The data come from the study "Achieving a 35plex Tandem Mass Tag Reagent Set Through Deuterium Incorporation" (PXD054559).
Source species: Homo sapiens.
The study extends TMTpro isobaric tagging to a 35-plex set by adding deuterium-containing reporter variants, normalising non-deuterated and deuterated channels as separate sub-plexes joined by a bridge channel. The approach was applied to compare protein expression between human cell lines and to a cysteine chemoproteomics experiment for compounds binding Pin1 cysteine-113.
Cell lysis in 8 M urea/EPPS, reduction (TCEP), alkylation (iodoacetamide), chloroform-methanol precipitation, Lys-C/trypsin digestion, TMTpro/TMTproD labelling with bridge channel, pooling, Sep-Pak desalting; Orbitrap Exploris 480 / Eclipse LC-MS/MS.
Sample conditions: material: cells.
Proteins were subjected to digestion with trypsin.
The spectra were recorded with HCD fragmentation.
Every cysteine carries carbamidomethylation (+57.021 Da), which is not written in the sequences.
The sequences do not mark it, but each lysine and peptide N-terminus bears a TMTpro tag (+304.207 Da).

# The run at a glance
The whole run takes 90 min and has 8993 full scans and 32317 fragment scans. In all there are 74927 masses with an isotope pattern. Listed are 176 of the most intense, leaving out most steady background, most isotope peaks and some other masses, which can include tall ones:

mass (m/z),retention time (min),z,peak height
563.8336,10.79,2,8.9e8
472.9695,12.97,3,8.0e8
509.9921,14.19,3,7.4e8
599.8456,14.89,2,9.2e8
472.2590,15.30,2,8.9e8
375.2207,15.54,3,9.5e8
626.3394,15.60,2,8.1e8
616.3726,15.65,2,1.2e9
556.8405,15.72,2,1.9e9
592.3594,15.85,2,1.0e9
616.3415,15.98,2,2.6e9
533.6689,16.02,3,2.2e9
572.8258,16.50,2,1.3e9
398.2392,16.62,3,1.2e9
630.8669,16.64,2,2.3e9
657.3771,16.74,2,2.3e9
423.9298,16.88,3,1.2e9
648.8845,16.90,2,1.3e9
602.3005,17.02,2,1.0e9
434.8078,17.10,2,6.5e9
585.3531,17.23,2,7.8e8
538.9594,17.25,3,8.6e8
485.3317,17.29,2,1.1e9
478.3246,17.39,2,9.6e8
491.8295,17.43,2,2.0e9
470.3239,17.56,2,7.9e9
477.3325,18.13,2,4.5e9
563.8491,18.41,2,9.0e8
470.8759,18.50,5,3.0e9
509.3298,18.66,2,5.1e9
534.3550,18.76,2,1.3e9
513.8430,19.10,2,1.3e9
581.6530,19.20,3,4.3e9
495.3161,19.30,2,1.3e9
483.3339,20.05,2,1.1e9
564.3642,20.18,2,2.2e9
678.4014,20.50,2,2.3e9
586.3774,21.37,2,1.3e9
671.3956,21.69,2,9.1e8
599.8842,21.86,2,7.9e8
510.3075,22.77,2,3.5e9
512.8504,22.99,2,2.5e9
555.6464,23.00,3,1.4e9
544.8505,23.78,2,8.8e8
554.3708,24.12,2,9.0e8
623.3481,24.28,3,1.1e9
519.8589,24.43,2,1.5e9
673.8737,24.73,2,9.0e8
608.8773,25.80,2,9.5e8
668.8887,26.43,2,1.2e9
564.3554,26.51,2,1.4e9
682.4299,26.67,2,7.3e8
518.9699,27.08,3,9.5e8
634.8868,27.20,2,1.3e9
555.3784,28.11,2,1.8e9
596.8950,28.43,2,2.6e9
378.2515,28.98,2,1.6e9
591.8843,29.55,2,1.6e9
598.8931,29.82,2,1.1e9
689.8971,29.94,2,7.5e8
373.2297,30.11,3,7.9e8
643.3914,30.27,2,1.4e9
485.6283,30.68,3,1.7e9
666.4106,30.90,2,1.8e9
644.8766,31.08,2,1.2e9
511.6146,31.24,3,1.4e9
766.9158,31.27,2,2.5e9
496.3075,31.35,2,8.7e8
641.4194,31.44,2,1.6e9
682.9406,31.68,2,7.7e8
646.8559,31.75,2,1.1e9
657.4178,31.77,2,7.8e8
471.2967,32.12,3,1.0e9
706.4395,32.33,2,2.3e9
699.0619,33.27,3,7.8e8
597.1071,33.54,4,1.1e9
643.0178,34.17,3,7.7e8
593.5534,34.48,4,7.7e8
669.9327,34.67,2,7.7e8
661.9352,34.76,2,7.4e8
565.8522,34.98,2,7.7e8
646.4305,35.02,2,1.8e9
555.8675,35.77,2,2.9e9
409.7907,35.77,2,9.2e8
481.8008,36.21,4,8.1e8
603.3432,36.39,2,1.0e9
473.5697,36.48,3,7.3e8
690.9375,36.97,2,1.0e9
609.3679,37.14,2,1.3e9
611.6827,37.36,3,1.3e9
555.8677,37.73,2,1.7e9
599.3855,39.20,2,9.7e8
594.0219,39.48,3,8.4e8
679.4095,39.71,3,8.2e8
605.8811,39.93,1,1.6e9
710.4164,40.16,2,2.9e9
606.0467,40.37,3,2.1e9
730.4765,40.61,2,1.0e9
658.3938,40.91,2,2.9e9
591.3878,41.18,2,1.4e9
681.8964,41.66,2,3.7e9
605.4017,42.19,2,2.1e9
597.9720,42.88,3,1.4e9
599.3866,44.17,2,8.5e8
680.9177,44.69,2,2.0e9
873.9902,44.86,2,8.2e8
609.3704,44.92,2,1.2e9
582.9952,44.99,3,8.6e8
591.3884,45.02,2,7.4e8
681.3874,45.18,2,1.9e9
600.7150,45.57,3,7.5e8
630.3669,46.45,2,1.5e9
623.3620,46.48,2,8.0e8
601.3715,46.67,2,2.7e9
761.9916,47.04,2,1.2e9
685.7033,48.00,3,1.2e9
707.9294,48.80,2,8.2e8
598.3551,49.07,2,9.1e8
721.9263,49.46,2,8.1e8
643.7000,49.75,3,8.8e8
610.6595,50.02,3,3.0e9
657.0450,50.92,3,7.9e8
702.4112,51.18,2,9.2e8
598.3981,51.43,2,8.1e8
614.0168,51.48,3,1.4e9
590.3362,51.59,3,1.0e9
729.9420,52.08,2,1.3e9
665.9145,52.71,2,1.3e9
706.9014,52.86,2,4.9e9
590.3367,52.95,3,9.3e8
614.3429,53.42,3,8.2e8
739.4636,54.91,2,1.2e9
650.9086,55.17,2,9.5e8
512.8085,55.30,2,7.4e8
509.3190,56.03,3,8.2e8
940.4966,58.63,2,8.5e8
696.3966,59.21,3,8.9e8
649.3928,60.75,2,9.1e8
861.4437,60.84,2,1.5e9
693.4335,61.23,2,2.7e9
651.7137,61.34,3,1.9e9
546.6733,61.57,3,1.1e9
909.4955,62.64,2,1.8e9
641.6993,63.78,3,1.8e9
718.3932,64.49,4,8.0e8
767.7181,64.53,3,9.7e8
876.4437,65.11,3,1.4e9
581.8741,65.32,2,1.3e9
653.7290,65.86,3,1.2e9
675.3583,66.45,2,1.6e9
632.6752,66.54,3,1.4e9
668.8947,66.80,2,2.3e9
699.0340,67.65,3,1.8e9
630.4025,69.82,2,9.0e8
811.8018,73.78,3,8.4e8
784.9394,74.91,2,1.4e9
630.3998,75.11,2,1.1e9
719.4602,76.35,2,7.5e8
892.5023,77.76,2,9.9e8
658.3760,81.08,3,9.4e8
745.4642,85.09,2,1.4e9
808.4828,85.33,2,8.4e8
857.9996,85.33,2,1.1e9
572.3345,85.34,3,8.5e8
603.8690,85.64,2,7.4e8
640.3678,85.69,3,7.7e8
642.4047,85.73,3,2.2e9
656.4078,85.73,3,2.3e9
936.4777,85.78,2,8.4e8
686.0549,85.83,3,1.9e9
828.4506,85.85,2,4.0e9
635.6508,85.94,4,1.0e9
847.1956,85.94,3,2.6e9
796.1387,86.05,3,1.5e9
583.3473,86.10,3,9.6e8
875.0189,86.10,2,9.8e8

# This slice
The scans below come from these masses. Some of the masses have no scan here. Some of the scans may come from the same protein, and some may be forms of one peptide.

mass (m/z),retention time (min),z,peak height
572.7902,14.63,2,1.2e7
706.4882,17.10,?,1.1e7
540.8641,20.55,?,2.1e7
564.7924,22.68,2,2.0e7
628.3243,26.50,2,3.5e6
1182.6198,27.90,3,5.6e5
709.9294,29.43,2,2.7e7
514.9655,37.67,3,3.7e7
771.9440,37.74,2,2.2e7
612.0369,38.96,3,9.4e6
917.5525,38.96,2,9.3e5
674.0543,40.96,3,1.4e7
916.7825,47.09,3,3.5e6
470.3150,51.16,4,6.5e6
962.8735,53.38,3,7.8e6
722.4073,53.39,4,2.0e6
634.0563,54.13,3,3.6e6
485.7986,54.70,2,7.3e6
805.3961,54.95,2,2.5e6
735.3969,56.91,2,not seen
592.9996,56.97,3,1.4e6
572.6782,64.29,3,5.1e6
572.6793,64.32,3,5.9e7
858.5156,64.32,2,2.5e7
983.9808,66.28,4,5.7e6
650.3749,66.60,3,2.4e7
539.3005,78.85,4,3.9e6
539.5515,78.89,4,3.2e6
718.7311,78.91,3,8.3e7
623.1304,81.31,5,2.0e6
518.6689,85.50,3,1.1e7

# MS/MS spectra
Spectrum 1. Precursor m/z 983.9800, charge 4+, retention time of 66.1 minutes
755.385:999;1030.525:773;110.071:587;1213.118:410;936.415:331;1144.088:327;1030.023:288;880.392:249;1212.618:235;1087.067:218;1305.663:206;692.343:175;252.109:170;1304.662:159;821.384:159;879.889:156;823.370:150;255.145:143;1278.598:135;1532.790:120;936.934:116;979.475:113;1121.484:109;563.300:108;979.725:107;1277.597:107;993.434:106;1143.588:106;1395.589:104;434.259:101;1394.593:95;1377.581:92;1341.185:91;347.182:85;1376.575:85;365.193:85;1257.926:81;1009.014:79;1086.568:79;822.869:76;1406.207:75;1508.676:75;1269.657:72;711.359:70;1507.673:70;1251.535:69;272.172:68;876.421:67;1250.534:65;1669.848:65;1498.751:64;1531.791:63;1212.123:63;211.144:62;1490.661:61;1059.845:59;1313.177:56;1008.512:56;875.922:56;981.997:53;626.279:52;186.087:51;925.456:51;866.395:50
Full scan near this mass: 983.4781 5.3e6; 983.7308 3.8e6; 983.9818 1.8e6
Candidate sequences:
1. EEEEDGQEGSIHNLPLVTSQ[Deamidated]RPFYDGPMPTPR at M+2: moderate, 75%
2. EEEEDGQEGSIHNLPLVTSQRPFYDGPMPTPR at M+3: very low, 10%
Source protein: WD repeat and HMG-box DNA-binding protein 1 (WDHD1, O75717)
Fragment assignments (first sequence): H immonium = 110.071; int(GQ) = 186.087; int(LP) = 211.144; int(HN) = 252.109; y2-NH3 = 255.145; y2 = 272.172; int(IHN) = 365.193; b1 = 434.259; b2 = 563.300; b3 = 692.343; y7 = 755.385; b4 = 821.384; b12(2+) = 822.869; b12(2+) iso1 = 823.370; y15(2+) = 875.922; y15(2+) iso1 = 876.421; b13(2+) = 879.889; b13(2+) iso1 = 880.392; y16(2+) = 925.456; b5 = 936.415; y17(2+) = 981.997; b6 = 993.434; y18(2+) = 1030.525; y19(2+) = 1087.067; b7 = 1121.484; y20(2+) = 1144.088; y21(2+) = 1212.618; y21(2+) iso1 = 1213.118; b8 = 1250.534; b8 iso1 = 1251.535; y11 = 1277.597; y11 iso1 = 1278.598; y24(2+) = 1341.185; b10-H2O = 1376.575; b10-NH3 = 1377.581; b10 = 1394.593; b10 iso1 = 1395.589; b11-NH3 = 1490.661; b11 = 1507.673; b11 iso1 = 1508.676

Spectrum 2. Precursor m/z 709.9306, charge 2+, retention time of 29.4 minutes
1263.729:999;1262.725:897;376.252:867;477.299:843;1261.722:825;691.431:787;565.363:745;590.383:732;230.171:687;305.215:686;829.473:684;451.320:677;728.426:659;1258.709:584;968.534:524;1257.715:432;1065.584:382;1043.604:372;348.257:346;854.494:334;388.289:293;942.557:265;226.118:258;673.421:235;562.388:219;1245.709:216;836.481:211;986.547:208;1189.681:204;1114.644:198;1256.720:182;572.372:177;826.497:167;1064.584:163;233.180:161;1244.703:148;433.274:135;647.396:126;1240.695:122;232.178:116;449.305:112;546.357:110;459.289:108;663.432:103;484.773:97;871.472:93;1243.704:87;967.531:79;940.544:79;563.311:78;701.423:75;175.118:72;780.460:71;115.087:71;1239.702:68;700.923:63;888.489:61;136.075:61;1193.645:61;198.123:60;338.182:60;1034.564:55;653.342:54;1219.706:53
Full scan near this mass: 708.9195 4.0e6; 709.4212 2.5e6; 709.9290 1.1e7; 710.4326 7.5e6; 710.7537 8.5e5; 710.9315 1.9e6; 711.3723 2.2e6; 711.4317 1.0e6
Candidate sequences:
1. ATLTYNK: very high, 99%
Source protein: UAP56-interacting factor (FYTTD1, Q96QD9)
Fragment assignments: Y immonium = 136.075; tag ion = 305.215; a1 = 348.257; b1 = 376.252; a2 = 449.305; y1 = 451.320; b2-H2O = 459.289; b2 = 477.299; a3 = 562.388; y2 = 565.363; b3-H2O = 572.372; b3 = 590.383; a4 = 663.432; b4-H2O = 673.421; b4 = 691.431; p-H2O(2+) = 700.923; p-H2O(2+) iso1 = 701.423; y3 = 728.426; a5 = 826.497; y4 = 829.473; b5-H2O = 836.481; b5 = 854.494; a6 = 940.544; y5 = 942.557; b6 = 968.534; y6 = 1043.604

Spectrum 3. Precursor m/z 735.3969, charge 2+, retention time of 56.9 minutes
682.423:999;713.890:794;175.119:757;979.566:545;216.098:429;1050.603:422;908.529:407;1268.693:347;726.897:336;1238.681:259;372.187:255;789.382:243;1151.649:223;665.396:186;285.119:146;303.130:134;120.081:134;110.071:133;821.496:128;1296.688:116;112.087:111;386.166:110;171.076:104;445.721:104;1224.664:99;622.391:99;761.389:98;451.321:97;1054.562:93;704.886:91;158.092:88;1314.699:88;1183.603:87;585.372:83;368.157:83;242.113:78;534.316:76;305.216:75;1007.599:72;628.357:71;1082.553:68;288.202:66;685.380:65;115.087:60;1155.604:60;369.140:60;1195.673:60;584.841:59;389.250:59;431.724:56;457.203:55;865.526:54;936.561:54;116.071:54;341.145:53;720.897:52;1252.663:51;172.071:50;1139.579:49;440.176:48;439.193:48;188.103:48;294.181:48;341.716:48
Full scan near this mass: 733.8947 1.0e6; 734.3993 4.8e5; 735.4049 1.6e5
Candidate sequences: none found

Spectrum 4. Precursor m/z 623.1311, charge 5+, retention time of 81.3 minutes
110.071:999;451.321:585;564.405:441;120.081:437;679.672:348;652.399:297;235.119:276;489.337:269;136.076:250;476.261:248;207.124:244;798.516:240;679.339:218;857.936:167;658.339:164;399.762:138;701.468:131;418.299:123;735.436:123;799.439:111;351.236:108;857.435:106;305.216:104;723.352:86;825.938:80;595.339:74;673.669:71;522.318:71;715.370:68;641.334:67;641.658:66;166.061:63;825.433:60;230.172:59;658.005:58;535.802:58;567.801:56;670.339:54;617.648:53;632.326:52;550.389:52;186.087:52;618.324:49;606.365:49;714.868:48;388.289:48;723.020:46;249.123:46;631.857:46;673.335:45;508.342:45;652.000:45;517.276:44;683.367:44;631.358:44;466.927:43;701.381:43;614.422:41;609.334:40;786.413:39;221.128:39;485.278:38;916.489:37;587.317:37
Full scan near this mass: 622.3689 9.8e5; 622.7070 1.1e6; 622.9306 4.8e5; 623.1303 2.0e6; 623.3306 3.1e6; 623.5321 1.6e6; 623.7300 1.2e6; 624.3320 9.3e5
Candidate sequences:
1. LAYM[Oxidation]PHTFFIGDHANMFPHLK: very high, 99%
Source protein: UDP-N-acetylglucosamine--peptide N-acetylglucosaminyltransferase 110 kDa subunit (OGT, O15294)
Fragment assignments: H immonium = 110.071; F immonium = 120.081; Y immonium = 136.076; int(AN) = 186.087; int(PH-CO) = 207.124; int(TF-CO) = 221.128; int(PH) = 235.119; int(TF) = 249.123; tag ion = 305.216; y3(2+) = 351.236; y4(2+) = 399.762; b1 = 418.299; y1 = 451.321; y9(3+) = 466.927; b2 = 489.337; b6(2+) = 517.276; y2 = 564.405; b7(2+) = 567.801; b13(3+) = 617.648; y8(2+) = 631.358; y8(2+) iso1 = 631.857; b8-H2O(2+) = 632.326; b8(2+) = 641.334; b3 = 652.399; b15(3+) = 679.339; b15(3+) iso1 = 679.672; y3 = 701.468; b9(2+) = 714.868; b9(2+) iso1 = 715.370; b16(3+) = 723.020; b16(3+) iso1 = 723.352; b4-CH4SO = 735.436; y4 = 798.516; b4 = 799.439; b12(2+) = 857.435; b12(2+) iso1 = 857.936

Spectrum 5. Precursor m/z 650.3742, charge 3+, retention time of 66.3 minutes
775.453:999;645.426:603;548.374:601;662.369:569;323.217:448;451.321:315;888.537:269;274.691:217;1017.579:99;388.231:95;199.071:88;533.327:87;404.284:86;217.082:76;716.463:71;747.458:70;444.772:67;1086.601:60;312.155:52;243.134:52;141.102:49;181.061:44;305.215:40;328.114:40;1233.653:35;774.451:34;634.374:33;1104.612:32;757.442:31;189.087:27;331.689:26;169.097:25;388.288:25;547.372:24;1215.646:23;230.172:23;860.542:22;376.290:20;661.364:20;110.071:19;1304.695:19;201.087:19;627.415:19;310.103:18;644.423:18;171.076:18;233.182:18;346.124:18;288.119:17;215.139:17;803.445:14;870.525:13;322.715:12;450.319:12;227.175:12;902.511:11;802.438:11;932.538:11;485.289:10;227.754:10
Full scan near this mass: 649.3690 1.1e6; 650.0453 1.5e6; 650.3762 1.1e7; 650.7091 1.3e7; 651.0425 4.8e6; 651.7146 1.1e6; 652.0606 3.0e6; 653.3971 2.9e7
Candidate sequences:
1. VEELIESEAPPK: very high, 99%
Source protein: Protein ARK2N (ARK2N, Q96B23)
Fragment assignments: int(AP-CO) = 141.102; int(AP) = 169.097; int(ES-CO) = 189.087; int(ES-H2O) = 199.071; int(EA) = 201.087; int(EL-CO) = 215.139; int(ES) = 217.082; int(LI) = 227.175; int(EL) = 243.134; y2(2+) = 274.691; int(SEA) = 288.119; tag ion = 305.215; y3(2+) = 323.217; int(ESE-H2O) = 328.114; int(ESE) = 346.124; a1 = 376.290; b1 = 404.284; y1 = 451.321; b2 = 533.327; y2 = 548.374; y3-H2O = 627.415; a3 = 634.374; y3 = 645.426; b3 = 662.369; y4 = 716.463; a4 = 747.458; b4-H2O = 757.442; b4 = 775.453; a5 = 860.542; b5-H2O = 870.525; b5 = 888.537; y6 = 932.538; b6 = 1017.579; b7-H2O = 1086.601; b7 = 1104.612; b8-H2O = 1215.646; b8 = 1233.653; b9 = 1304.695

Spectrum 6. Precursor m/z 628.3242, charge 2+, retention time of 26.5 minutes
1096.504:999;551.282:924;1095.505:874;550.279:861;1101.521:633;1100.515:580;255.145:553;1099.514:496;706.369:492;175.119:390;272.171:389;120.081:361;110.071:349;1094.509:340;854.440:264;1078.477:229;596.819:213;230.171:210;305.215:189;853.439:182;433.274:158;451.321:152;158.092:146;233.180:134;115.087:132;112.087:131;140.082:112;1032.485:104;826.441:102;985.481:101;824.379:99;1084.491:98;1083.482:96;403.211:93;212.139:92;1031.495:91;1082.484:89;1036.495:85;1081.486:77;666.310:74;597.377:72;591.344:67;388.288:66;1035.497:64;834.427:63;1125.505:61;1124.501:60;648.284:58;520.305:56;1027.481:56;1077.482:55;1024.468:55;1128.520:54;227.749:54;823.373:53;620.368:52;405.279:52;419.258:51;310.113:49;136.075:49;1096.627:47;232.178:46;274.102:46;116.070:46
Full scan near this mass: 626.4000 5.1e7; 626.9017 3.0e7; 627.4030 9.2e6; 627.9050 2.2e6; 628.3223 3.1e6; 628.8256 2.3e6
Candidate sequences:
1. QSADFMPR: very high, 99%
Source protein: Atypical kinase COQ8B, mitochondrial (COQ8B, Q96D53)
Fragment assignments: R-NH3 immonium = 112.087; F immonium = 120.081; y1-NH3 = 158.092; y1 = 175.119; y2-NH3 = 255.145; y2 = 272.171; int(SAD) = 274.102; tag ion = 305.215; y3 = 403.211; a1 = 405.279; b1 = 433.274; b2 = 520.305; y4 = 550.279; b3 = 591.344; y5-NH3 = 648.284; b4 = 706.369; y7 = 823.373; b5 = 853.439

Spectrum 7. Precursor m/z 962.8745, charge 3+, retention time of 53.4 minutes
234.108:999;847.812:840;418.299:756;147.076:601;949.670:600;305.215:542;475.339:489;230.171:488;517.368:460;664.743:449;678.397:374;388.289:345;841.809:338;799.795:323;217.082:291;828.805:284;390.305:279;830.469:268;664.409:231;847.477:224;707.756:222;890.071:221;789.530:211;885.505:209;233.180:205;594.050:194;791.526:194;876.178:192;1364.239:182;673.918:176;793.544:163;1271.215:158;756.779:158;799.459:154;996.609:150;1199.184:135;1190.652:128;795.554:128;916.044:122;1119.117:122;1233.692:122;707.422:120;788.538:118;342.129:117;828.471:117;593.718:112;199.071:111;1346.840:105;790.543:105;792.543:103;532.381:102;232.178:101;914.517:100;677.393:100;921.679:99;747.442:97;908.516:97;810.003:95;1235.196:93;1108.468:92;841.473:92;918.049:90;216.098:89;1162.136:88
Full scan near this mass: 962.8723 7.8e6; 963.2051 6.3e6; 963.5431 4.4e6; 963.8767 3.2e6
Candidate sequences:
1. IVKPNGEKPDEFESGISQ: high, 90%
Source protein: Small ribosomal subunit protein eS7 (RPS7, P62081)
Fragment assignments: y1 = 147.076; y2-H2O = 216.098; y2-NH3 = 217.082; y2 = 234.108; tag ion = 305.215; int(PDE) = 342.129; a1 = 390.305; b1 = 418.299; b3(2+) = 475.339; b2 = 517.368; b7(2+) = 673.918; int(PNGEK) = 830.469; b8(2+) = 890.071; a3 = 921.679; b3 = 949.670; b14-NH3(2+) = 1233.692; b7 = 1346.840

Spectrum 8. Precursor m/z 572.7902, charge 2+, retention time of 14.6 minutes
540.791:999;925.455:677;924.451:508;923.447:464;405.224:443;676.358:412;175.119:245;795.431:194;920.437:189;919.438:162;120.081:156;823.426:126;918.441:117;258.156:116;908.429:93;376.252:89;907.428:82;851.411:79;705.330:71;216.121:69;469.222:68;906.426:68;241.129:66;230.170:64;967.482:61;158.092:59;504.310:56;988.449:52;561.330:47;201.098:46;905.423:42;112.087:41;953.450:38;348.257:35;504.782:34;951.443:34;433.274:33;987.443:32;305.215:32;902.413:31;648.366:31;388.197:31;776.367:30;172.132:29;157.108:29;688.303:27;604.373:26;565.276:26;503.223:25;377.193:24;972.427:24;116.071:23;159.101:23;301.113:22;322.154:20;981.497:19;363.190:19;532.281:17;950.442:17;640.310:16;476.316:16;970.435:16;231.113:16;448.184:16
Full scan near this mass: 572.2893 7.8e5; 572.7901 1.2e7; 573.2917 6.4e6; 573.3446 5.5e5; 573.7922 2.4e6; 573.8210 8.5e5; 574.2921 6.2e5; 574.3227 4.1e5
Candidate sequences:
1. AGAGDFM[Oxidation]R: very high, 99%
Source protein: Peptidyl-prolyl cis-trans isomerase FKBP10 (FKBP10, Q96AY3)
Fragment assignments: R-NH3 immonium = 112.087; F immonium = 120.081; y1-H2O = 157.108; y1-NH3 = 158.092; y1 = 175.119; y2-CH4SO = 258.156; int(GAGD) = 301.113; tag ion = 305.215; y2 = 322.154; a1 = 348.257; b1 = 376.252; y3-CH4SO = 405.224; b2 = 433.274; y3 = 469.222; a3 = 476.316; b3 = 504.310; p-CH4SO(2+) = 540.791; b4 = 561.330; a5 = 648.366; b5 = 676.358; y7-CH4SO = 705.330; a6 = 795.431; b6 = 823.426

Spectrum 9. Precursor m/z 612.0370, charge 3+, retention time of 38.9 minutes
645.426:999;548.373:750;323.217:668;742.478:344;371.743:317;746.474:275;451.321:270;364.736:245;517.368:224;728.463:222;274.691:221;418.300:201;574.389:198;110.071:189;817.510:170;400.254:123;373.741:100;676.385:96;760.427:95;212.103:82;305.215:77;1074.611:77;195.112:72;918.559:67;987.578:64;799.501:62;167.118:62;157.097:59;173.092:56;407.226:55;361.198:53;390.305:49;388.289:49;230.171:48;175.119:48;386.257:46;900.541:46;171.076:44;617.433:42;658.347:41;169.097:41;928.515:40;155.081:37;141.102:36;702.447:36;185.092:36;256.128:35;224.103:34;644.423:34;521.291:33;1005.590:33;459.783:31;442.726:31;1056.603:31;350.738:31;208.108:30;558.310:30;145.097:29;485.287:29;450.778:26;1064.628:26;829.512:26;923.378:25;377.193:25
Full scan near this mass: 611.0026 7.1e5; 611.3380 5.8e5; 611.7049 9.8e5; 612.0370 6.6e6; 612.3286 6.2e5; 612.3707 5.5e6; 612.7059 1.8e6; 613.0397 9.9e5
Candidate sequences:
1. LVGATATSSPPPK: very high, 99%
Source protein: UAP56-interacting factor (FYTTD1, Q96QD9)
Fragment assignments: int(AT-CO) = 145.097; int(AT-H2O) = 155.081; int(VG) = 157.097; int(PP-CO) = 167.118; int(AT) = 173.092; int(SP) = 185.092; int(PP) = 195.112; y2(2+) = 274.691; tag ion = 305.215; y3(2+) = 323.217; y4(2+) = 371.743; a1 = 390.305; b1 = 418.300; y1 = 451.321; b2 = 517.368; y2 = 548.373; b3 = 574.389; a4 = 617.433; b4 = 645.426; b5-H2O = 728.463; y4 = 742.478; b5 = 746.474; b6-H2O = 799.501; b6 = 817.510; y5 = 829.512; b7-H2O = 900.541; b7 = 918.559; b8-H2O = 987.578; b8 = 1005.590; b9-H2O = 1074.611

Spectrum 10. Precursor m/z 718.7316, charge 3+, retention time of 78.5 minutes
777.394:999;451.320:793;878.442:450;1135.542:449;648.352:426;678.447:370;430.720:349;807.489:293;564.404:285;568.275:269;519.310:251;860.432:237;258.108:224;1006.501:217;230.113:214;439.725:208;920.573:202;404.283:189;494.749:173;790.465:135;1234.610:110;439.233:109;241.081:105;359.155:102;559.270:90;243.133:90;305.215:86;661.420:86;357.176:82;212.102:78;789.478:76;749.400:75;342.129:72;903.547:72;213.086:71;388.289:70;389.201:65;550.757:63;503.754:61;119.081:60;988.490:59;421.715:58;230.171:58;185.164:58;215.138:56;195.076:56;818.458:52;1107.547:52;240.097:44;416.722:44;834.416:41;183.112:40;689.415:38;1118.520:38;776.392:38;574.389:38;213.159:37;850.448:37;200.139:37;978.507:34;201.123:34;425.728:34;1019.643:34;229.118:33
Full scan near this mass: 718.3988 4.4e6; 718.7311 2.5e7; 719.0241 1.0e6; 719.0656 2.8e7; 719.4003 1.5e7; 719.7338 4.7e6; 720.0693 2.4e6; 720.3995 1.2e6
Candidate sequences:
1. VDEETQEVLENLK: very high, 99%
Source protein: 45 kDa calcium-binding protein (SDF4, Q9BRK5)
Fragment assignments: int(VL-CO) = 185.164; int(EV-CO) = 201.123; int(TQ-H2O) = 212.102; int(VL) = 213.159; int(LE-CO) = 215.138; int(EV) = 229.118; int(TQ) = 230.113; int(QE-H2O) = 240.097; int(LE) = 243.133; int(QE) = 258.108; tag ion = 305.215; int(QEV) = 357.176; int(ETQ) = 359.155; b1 = 404.283; y1 = 451.320; b2 = 519.310; y2 = 564.404; b3 = 648.352; y3-NH3 = 661.420; y3 = 678.447; a4 = 749.400; b4 = 777.394; y4-H2O = 789.478; y4-NH3 = 790.465; y4 = 807.489; a5 = 850.448; b5-H2O = 860.432; b5 = 878.442; y5-NH3 = 903.547; y5 = 920.573; a6 = 978.507; b6-H2O = 988.490; b6 = 1006.501; y6 = 1019.643; a7 = 1107.547; b7-NH3 = 1118.520; b7 = 1135.542; b8 = 1234.610

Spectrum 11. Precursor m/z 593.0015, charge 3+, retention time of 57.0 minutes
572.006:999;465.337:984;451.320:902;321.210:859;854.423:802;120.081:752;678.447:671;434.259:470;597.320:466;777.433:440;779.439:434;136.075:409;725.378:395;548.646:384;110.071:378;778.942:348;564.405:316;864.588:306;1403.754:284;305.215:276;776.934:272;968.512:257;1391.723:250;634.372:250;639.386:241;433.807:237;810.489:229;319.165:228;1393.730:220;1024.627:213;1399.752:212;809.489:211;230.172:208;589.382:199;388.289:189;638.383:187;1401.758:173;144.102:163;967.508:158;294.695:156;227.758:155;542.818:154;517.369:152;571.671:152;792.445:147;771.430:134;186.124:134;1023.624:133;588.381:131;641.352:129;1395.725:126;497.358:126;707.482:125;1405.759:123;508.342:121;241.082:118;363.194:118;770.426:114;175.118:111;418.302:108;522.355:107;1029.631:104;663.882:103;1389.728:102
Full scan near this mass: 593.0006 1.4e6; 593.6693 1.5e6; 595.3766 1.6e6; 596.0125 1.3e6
Candidate sequences:
1. EYQELMNIK at M+1: very high, 99%
Source protein: Keratin, type II cytoskeletal 75 (KRT75, O95678) (or a close relative), a common contaminant
Fragment assignments: Y immonium = 136.075; tag ion = 305.215; b1 = 434.259; y1 = 451.320; y2 = 564.405; b2 = 597.320; y3 = 678.447; b3 = 725.378; y4 = 809.489; y4 iso1 = 810.489; b4 = 854.423; b5 = 967.508; b5 iso1 = 968.512

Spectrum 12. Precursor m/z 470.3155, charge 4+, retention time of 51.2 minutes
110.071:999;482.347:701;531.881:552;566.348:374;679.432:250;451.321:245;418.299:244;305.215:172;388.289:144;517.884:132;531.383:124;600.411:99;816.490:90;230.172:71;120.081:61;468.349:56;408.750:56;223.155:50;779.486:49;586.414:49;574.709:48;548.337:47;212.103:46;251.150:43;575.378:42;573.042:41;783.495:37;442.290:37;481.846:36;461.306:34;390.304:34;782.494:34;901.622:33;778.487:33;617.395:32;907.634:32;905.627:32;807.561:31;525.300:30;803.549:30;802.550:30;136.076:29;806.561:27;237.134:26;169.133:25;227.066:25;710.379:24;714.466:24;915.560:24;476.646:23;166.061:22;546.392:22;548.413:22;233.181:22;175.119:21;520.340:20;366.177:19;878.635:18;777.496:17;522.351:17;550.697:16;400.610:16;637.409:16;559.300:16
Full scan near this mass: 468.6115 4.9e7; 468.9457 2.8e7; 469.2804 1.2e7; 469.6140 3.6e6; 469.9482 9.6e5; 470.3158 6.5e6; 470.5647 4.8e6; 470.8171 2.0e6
Candidate sequences:
1. LIKVHLDK: very high, 99%
Source protein: Small ribosomal subunit protein eS7 (RPS7, P62081)
Fragment assignments: H immonium = 110.071; int(HL-CO) = 223.155; int(VH) = 237.134; int(HL) = 251.150; tag ion = 305.215; int(HLD) = 366.177; a1 = 390.304; b5(3+) = 400.610; y4(2+) = 408.750; b1 = 418.299; y1 = 451.321; b7(3+) = 476.646; b3(2+) = 482.347; b2 = 531.383; b4(2+) = 531.881; int(IK) = 546.392; y2-H2O = 548.337; y2 = 566.348; b5(2+) = 600.411; y3 = 679.432; b7(2+) = 714.466; y4 = 816.490; y5 = 915.560

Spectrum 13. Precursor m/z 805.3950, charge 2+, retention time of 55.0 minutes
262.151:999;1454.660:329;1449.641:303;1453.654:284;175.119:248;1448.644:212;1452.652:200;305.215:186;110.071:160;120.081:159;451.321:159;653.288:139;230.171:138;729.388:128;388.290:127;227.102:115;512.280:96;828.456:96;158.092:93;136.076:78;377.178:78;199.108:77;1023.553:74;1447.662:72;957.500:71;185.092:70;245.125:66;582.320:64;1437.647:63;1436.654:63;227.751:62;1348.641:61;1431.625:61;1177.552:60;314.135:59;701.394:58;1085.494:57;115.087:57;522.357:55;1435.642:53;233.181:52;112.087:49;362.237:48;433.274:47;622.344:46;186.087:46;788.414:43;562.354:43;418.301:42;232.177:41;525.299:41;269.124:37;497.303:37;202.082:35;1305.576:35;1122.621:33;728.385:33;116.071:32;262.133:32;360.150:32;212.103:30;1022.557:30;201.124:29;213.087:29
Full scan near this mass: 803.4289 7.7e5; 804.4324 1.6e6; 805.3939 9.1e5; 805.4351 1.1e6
Candidate sequences:
1. GYGFVEFEDSR: very high, 99%
Source protein: Serine/arginine-rich splicing factor 6 (SRSF6, Q13247)
Fragment assignments: R-NH3 immonium = 112.087; F immonium = 120.081; Y immonium = 136.076; y1-NH3 = 158.092; y1 = 175.119; y2-NH3 = 245.125; y2 = 262.151; tag ion = 305.215; y3-NH3 = 360.150; b1 = 362.237; y3 = 377.178; a2 = 497.303; b2 = 525.299; b3 = 582.320; y5 = 653.288; a4 = 701.394; b4 = 729.388; b5 = 828.456; b6 = 957.500; y9 = 1085.494; b9 = 1348.641

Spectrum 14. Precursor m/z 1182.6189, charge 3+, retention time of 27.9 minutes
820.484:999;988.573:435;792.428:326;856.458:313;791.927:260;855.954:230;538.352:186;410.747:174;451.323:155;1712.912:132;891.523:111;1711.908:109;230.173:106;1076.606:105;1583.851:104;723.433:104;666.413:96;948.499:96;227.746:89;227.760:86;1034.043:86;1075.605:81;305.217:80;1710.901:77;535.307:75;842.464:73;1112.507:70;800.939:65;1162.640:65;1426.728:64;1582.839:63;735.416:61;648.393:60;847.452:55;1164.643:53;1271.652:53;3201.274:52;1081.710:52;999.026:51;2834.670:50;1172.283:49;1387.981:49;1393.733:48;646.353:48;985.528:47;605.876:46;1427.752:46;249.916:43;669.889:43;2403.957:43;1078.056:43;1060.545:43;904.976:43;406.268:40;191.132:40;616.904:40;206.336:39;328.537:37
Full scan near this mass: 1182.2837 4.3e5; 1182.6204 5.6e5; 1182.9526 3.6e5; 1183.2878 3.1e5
Candidate sequences:
1. TEIKEEEDQ[Deamidated]PSTSATQSSPAPGQSK: moderate, 80%
2. TEIKEEEDQPSTSATQSSPAPGQSK at M+1: very low, 10%
Source protein: Histone acetyltransferase p300 (EP300, Q09472)
Fragment assignments (first sequence): tag ion = 305.217; b1 = 406.268; y5(2+) = 410.747; y1 = 451.323; b2 = 535.307; y2 = 538.352; b3 = 648.393; y3 = 666.413; b6(2+) = 669.889; y4 = 723.433; b8(2+) = 791.927; b8(2+) iso1 = 792.428; y5 = 820.484; b9-H2O(2+) = 847.452; b9(2+) = 856.458; y6 = 891.523; b10(2+) = 904.976; b11(2+) = 948.499; y7 = 988.573; b12(2+) = 999.026; y8 = 1075.605; y8 iso1 = 1076.606; b14(2+) = 1078.056; y9 = 1162.640; b8 = 1582.839; b8 iso1 = 1583.851; b9 = 1711.908; b9 iso1 = 1712.912

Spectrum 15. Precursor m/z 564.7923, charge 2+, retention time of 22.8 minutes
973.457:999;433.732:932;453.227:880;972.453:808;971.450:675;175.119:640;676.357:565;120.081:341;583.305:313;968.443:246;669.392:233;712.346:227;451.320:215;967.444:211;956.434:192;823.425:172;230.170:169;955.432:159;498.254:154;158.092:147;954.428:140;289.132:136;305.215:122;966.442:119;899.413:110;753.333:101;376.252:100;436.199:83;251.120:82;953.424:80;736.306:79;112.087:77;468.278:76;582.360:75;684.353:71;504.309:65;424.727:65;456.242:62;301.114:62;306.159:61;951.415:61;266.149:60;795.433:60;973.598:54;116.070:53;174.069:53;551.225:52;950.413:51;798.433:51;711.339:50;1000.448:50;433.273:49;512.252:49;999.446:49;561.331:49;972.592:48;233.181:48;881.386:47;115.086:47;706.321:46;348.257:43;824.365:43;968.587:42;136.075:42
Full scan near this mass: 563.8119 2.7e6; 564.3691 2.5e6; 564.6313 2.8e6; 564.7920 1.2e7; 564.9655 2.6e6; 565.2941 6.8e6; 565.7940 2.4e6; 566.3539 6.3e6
Relative to scan 8, the neutral mass is about 16.00 Da lighter. Recurring here: that scan's b1, b2, b3, b4, b5, b6 and y1. Shifted by that mass: that scan's y2 to 306.159, y3 to 453.227.
Candidate sequences:
1. AGAGDFMR: very high, 99%
Source protein: Peptidyl-prolyl cis-trans isomerase FKBP10 (FKBP10, Q96AY3)
Fragment assignments: R-NH3 immonium = 112.087; F immonium = 120.081; y1-NH3 = 158.092; y1 = 175.119; y2-NH3 = 289.132; int(GAGD) = 301.114; tag ion = 305.215; y2 = 306.159; a1 = 348.257; b1 = 376.252; b2 = 433.273; y3-NH3 = 436.199; y3 = 453.227; b3 = 504.309; y4-NH3 = 551.225; b4 = 561.331; b5 = 676.357; y7-NH3 = 736.306; y7 = 753.333; a6 = 795.433; b6 = 823.425

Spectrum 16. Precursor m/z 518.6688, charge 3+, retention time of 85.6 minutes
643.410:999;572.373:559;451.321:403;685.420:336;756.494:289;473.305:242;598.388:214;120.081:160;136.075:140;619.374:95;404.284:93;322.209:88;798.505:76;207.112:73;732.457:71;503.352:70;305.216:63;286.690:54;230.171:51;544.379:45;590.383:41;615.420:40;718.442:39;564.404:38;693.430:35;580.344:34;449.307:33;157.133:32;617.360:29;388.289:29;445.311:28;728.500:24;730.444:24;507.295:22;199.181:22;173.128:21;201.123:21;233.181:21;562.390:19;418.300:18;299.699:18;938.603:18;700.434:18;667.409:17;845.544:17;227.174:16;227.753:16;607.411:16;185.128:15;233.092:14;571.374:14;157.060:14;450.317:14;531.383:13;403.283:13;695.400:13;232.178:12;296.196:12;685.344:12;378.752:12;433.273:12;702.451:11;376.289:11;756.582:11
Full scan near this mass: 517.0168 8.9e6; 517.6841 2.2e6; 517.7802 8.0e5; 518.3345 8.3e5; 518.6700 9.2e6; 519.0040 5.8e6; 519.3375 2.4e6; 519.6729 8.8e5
Candidate sequences:
1. PAVAILSFK: very high, 99%
Source protein: WD repeat and HMG-box DNA-binding protein 1 (WDHD1, O75717)
Fragment assignments: F immonium = 120.081; int(AI-CO) = 157.133; int(LS-CO) = 173.128; int(AI) = 185.128; int(IL-CO) = 199.181; int(LS) = 201.123; int(IL) = 227.174; y2(2+) = 299.699; tag ion = 305.216; a2 = 445.311; y1 = 451.321; b2 = 473.305; a3 = 544.379; b3 = 572.373; y2 = 598.388; b4 = 643.410; y3-H2O = 667.409; y3 = 685.420; a5 = 728.500; b5 = 756.494; y4 = 798.505; b7-H2O = 938.603

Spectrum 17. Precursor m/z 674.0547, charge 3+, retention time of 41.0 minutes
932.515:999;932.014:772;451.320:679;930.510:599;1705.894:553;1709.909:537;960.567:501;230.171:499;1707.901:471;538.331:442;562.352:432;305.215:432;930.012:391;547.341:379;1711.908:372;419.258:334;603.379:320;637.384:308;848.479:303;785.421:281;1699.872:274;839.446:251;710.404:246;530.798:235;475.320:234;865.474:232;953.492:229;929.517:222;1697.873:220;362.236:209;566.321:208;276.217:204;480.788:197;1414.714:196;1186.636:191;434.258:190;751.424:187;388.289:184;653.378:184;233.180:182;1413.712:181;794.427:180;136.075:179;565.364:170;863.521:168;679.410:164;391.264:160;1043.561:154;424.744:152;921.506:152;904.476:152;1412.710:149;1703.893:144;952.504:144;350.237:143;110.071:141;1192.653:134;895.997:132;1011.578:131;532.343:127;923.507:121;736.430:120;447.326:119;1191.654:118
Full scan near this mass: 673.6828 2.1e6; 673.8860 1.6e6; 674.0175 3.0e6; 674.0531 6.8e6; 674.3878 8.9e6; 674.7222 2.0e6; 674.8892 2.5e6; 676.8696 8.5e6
Candidate sequences:
1. GISPMNRPPLSDK: very high, 99%
Source protein: UAP56-interacting factor (FYTTD1, Q96QD9)
Fragment assignments: tag ion = 305.215; b1 = 362.236; a2 = 447.326; y1 = 451.320; b2 = 475.320; y6(2+) = 480.788; b7(2+) = 530.798; b3 = 562.352; y3 = 653.378; b12(2+) = 785.421; y5 = 863.521; y6 = 960.567; b7-NH3 = 1043.561

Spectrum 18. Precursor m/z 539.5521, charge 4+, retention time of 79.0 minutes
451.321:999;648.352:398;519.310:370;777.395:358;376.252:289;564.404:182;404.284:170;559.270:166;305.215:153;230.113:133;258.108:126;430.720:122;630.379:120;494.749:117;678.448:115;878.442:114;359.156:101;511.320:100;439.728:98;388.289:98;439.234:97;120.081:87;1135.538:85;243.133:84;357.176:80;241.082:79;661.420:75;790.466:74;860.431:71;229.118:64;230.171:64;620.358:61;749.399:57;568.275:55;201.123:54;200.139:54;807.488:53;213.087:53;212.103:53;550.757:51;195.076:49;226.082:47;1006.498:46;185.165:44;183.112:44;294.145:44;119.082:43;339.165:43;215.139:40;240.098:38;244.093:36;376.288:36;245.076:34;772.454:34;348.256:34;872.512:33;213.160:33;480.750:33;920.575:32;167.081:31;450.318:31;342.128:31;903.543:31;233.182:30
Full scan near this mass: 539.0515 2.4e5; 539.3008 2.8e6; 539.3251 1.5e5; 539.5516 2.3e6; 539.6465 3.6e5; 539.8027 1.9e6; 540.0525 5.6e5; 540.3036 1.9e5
Candidate sequences:
1. VDEETQEVLENLK at M+1: very high, 99%
Source protein: 45 kDa calcium-binding protein (SDF4, Q9BRK5)
Fragment assignments: int(VL-CO) = 185.165; int(EV-CO) = 201.123; int(TQ-H2O) = 212.103; int(VL) = 213.160; int(LE-CO) = 215.139; int(EN-H2O) = 226.082; int(EV) = 229.118; int(TQ) = 230.113; int(QE-H2O) = 240.098; int(LE) = 243.133; int(EN) = 244.093; int(DE) = 245.076; int(QE) = 258.108; tag ion = 305.215; int(QEV-H2O) = 339.165; int(QEV) = 357.176; int(ETQ) = 359.156; a1 = 376.288; b1 = 404.284; y1 = 451.321; b2 = 519.310; y2 = 564.404; a3 = 620.358; b3 = 648.352; y3-NH3 = 661.420; y3 = 678.448; a4 = 749.399; b4 = 777.395; y4-NH3 = 790.466; y4 = 807.488; b5-H2O = 860.431; b5 = 878.442; y5-NH3 = 903.543; y5 = 920.575; b6 = 1006.498; b7 = 1135.538

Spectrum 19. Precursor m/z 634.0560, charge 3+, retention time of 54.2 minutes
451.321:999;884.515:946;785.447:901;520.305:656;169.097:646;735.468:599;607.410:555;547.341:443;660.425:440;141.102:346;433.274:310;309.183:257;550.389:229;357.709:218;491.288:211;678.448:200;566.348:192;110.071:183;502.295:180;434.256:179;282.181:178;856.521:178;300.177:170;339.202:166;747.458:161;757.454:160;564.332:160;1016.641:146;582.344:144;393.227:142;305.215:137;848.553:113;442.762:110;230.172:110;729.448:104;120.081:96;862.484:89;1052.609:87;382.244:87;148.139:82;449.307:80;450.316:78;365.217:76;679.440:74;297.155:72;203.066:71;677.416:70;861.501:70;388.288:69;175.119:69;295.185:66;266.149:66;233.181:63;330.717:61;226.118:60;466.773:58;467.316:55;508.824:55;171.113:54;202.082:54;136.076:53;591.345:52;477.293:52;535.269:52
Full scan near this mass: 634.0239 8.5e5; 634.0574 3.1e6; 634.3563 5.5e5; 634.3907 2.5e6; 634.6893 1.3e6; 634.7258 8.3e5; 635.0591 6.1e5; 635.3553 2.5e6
Candidate sequences:
1. QSPPAVPALGAGVK: very high, 99%
Source protein: Tumor protein p73 (TP73, O15350)
Fragment assignments: int(PA-CO) = 141.102; int(PA) = 169.097; int(AV) = 171.113; int(PPA) = 266.149; int(PAL) = 282.181; tag ion = 305.215; int(AVPA) = 339.202; int(PPAV) = 365.217; b1 = 433.274; y1 = 451.321; b2-H2O = 502.295; y8(2+) = 508.824; b2 = 520.305; y2 = 550.389; y3 = 607.410; y4 = 678.448; y5 = 735.468; a5 = 757.454; b5 = 785.447; y6 = 848.553; a6 = 856.521; b6 = 884.515; y8 = 1016.641; b8 = 1052.609

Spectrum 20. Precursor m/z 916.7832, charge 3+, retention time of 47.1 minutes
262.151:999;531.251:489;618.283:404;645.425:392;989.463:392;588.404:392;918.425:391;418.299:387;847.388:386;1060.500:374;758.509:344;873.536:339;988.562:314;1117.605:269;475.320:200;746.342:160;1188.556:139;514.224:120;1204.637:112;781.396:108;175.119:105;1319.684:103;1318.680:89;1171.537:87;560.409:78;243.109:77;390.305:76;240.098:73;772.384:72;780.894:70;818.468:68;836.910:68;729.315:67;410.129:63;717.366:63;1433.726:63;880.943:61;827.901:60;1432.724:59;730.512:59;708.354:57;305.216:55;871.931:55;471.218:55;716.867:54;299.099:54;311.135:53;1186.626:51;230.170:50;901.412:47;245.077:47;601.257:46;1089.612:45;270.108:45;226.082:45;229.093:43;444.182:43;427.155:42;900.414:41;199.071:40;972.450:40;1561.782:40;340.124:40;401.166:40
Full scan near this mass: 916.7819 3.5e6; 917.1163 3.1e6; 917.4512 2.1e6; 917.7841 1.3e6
Candidate sequences:
1. LGLGLDDESNNQQAAATQSPGDSR: very high, 99%
Source protein: Histone acetyltransferase p300 (EP300, Q09472)
Fragment assignments: y1 = 175.119; int(NN) = 229.093; int(NQ) = 243.109; int(DE) = 245.077; y2 = 262.151; int(PGD) = 270.108; tag ion = 305.216; a1 = 390.305; int(GLDD) = 401.166; b1 = 418.299; int(SNNQ) = 444.182; b2 = 475.320; y5-NH3 = 514.224; y5 = 531.251; a3 = 560.409; b3 = 588.404; y6-NH3 = 601.257; y6 = 618.283; b4 = 645.425; y7-NH3 = 729.315; a5 = 730.512; y7 = 746.342; b5 = 758.509; y8 = 847.388; b6 = 873.536; y9-H2O = 900.414; y9-H2O iso1 = 901.412; y9 = 918.425; b7 = 988.562; y10 = 989.463; y11 = 1060.500; a8 = 1089.612; b8 = 1117.605; y12-NH3 = 1171.537; b9-H2O = 1186.626; y12 = 1188.556; b9 = 1204.637; b10 = 1318.680; b10 iso1 = 1319.684; b11 = 1432.724; b11 iso1 = 1433.726

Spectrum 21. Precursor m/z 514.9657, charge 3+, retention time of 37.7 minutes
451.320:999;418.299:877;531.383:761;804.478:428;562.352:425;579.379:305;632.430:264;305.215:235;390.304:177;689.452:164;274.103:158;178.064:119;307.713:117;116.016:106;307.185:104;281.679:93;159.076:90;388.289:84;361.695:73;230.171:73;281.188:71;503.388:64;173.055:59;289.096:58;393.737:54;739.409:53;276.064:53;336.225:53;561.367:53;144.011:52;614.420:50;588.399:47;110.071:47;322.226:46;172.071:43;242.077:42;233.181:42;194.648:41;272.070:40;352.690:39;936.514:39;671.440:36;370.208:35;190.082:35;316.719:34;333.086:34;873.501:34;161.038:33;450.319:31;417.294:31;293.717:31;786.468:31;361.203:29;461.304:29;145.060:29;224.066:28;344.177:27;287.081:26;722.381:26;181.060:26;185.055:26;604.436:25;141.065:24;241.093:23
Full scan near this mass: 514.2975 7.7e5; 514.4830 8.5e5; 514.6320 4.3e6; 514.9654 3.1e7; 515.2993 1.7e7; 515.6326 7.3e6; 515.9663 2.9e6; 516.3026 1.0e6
Candidate sequences:
1. LLTGDCQK: very high, 99%
Source protein: Glutamate-rich WD repeat-containing protein 1 (GRWD1, Q9BQ67)
Fragment assignments: int(TG-H2O) = 141.065; int(GD-CO) = 145.060; int(TG) = 159.076; int(GD) = 173.055; int(TGD) = 274.103; int(DC) = 276.064; y2-NH3(2+) = 281.679; int(CQ) = 289.096; tag ion = 305.215; int(GDC) = 333.086; y3-NH3(2+) = 361.695; y3(2+) = 370.208; a1 = 390.304; b1 = 418.299; y1 = 451.320; a2 = 503.388; b2 = 531.383; y2-H2O = 561.367; y2-NH3 = 562.352; y2 = 579.379; a3 = 604.436; b3-H2O = 614.420; b3 = 632.430; b4-H2O = 671.440; b4 = 689.452; y3-NH3 = 722.381; y3 = 739.409; b5-H2O = 786.468; b5 = 804.478

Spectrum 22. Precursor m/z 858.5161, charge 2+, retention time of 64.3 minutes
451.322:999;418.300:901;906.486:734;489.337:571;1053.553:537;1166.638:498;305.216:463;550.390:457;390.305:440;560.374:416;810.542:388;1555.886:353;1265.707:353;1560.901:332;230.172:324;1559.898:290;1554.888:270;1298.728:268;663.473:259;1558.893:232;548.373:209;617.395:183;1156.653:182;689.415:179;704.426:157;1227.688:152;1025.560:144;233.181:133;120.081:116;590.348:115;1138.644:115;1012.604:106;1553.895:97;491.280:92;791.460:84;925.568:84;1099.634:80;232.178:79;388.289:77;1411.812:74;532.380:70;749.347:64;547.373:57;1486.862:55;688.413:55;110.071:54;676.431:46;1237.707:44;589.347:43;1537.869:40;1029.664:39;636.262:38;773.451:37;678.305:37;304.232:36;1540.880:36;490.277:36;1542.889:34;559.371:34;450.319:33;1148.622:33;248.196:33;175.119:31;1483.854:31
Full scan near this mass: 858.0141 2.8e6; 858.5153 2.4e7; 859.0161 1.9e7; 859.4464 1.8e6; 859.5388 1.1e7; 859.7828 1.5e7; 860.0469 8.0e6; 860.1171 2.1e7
Candidate sequences:
1. IAAGSSDFLVK: very high, 99%
Source protein: WD repeat and HMG-box DNA-binding protein 1 (WDHD1, O75717)
Fragment assignments: F immonium = 120.081; tag ion = 305.216; a1 = 390.305; b1 = 418.300; y1 = 451.322; b2 = 489.337; a3 = 532.380; y2 = 550.390; b3 = 560.374; b4 = 617.395; y3 = 663.473; a5 = 676.431; b5 = 704.426; b6-H2O = 773.451; b6 = 791.460; y4 = 810.542; b7 = 906.486; y5 = 925.568; y6 = 1012.604; a8 = 1025.560; b8 = 1053.553; y7 = 1099.634; y8-H2O = 1138.644; b9-H2O = 1148.622; y8 = 1156.653; b9 = 1166.638; y9 = 1227.688; a10 = 1237.707; b10 = 1265.707; y10 = 1298.728

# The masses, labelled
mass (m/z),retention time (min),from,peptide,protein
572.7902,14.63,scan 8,AGAGDFM[Oxidation]R,FKBP10
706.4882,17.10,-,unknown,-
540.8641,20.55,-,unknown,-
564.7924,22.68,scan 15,AGAGDFMR,FKBP10
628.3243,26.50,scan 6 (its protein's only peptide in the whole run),QSADFMPR,COQ8B (rests on one peptide)
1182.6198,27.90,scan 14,TEIKEEEDQ[Deamidated]PSTSATQSSPAPGQSK (uncertain),EP300
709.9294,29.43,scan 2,ATLTYNK,FYTTD1
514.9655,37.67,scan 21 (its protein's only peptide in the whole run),LLTGDCQK,GRWD1 (rests on one peptide)
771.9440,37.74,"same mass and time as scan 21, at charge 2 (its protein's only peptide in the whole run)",LLTGDCQK,GRWD1 (rests on one peptide)
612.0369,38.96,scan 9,LVGATATSSPPPK,FYTTD1
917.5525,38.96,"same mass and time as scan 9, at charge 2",LVGATATSSPPPK,FYTTD1
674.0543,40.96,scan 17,GISPMNRPPLSDK,FYTTD1
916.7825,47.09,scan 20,LGLGLDDESNNQQAAATQSPGDSR,EP300
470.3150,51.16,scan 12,LIKVHLDK,RPS7
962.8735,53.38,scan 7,IVKPNGEKPDEFESGISQ,RPS7
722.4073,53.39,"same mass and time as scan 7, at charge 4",IVKPNGEKPDEFESGISQ,RPS7
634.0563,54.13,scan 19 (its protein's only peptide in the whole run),QSPPAVPALGAGVK,TP73 (rests on one peptide)
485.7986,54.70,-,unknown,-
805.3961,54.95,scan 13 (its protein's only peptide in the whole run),GYGFVEFEDSR,SRSF6 (rests on one peptide)
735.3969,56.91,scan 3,unknown,-
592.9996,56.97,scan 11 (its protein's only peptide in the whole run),EYQELMNIK at M+1,"KRT75 (or a close relative), a contaminant (rests on one peptide)"
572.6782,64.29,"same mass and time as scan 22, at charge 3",IAAGSSDFLVK,WDHD1
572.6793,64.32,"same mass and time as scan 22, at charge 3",IAAGSSDFLVK,WDHD1
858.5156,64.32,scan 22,IAAGSSDFLVK,WDHD1
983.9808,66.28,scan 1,EEEEDGQEGSIHNLPLVTSQ[Deamidated]RPFYDGPMPTPR at M+2 (uncertain),WDHD1
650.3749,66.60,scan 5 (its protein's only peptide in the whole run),VEELIESEAPPK,ARK2N (rests on one peptide)
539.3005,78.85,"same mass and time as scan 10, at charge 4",VDEETQEVLENLK,SDF4
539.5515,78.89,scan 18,VDEETQEVLENLK at M+1,SDF4
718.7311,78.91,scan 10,VDEETQEVLENLK,SDF4
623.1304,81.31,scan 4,LAYM[Oxidation]PHTFFIGDHANMFPHLK,OGT
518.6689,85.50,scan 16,PAVAILSFK,WDHD1

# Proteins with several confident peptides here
- Scans 1, 16 and 22: 3 peptides of WD repeat and HMG-box DNA-binding protein 1 (WDHD1, O75717). These scans cover residues 109-119, 398-429 and 704-712 of its 1129 residues.
- Scans 2, 9 and 17: 3 peptides of UAP56-interacting factor (FYTTD1, Q96QD9). These scans cover residues 8-20, 116-128 and 303-309 of its 318 residues.
- Scans 7 and 12: 2 peptides of Small ribosomal subunit protein eS7 (RPS7, P62081). These scans cover residues 8-25 and 153-160 of its 194 residues.
- Scans 14 and 20: 2 peptides of Histone acetyltransferase p300 (EP300, Q09472). These scans cover residues 1021-1045 and 1708-1731 of its 2414 residues.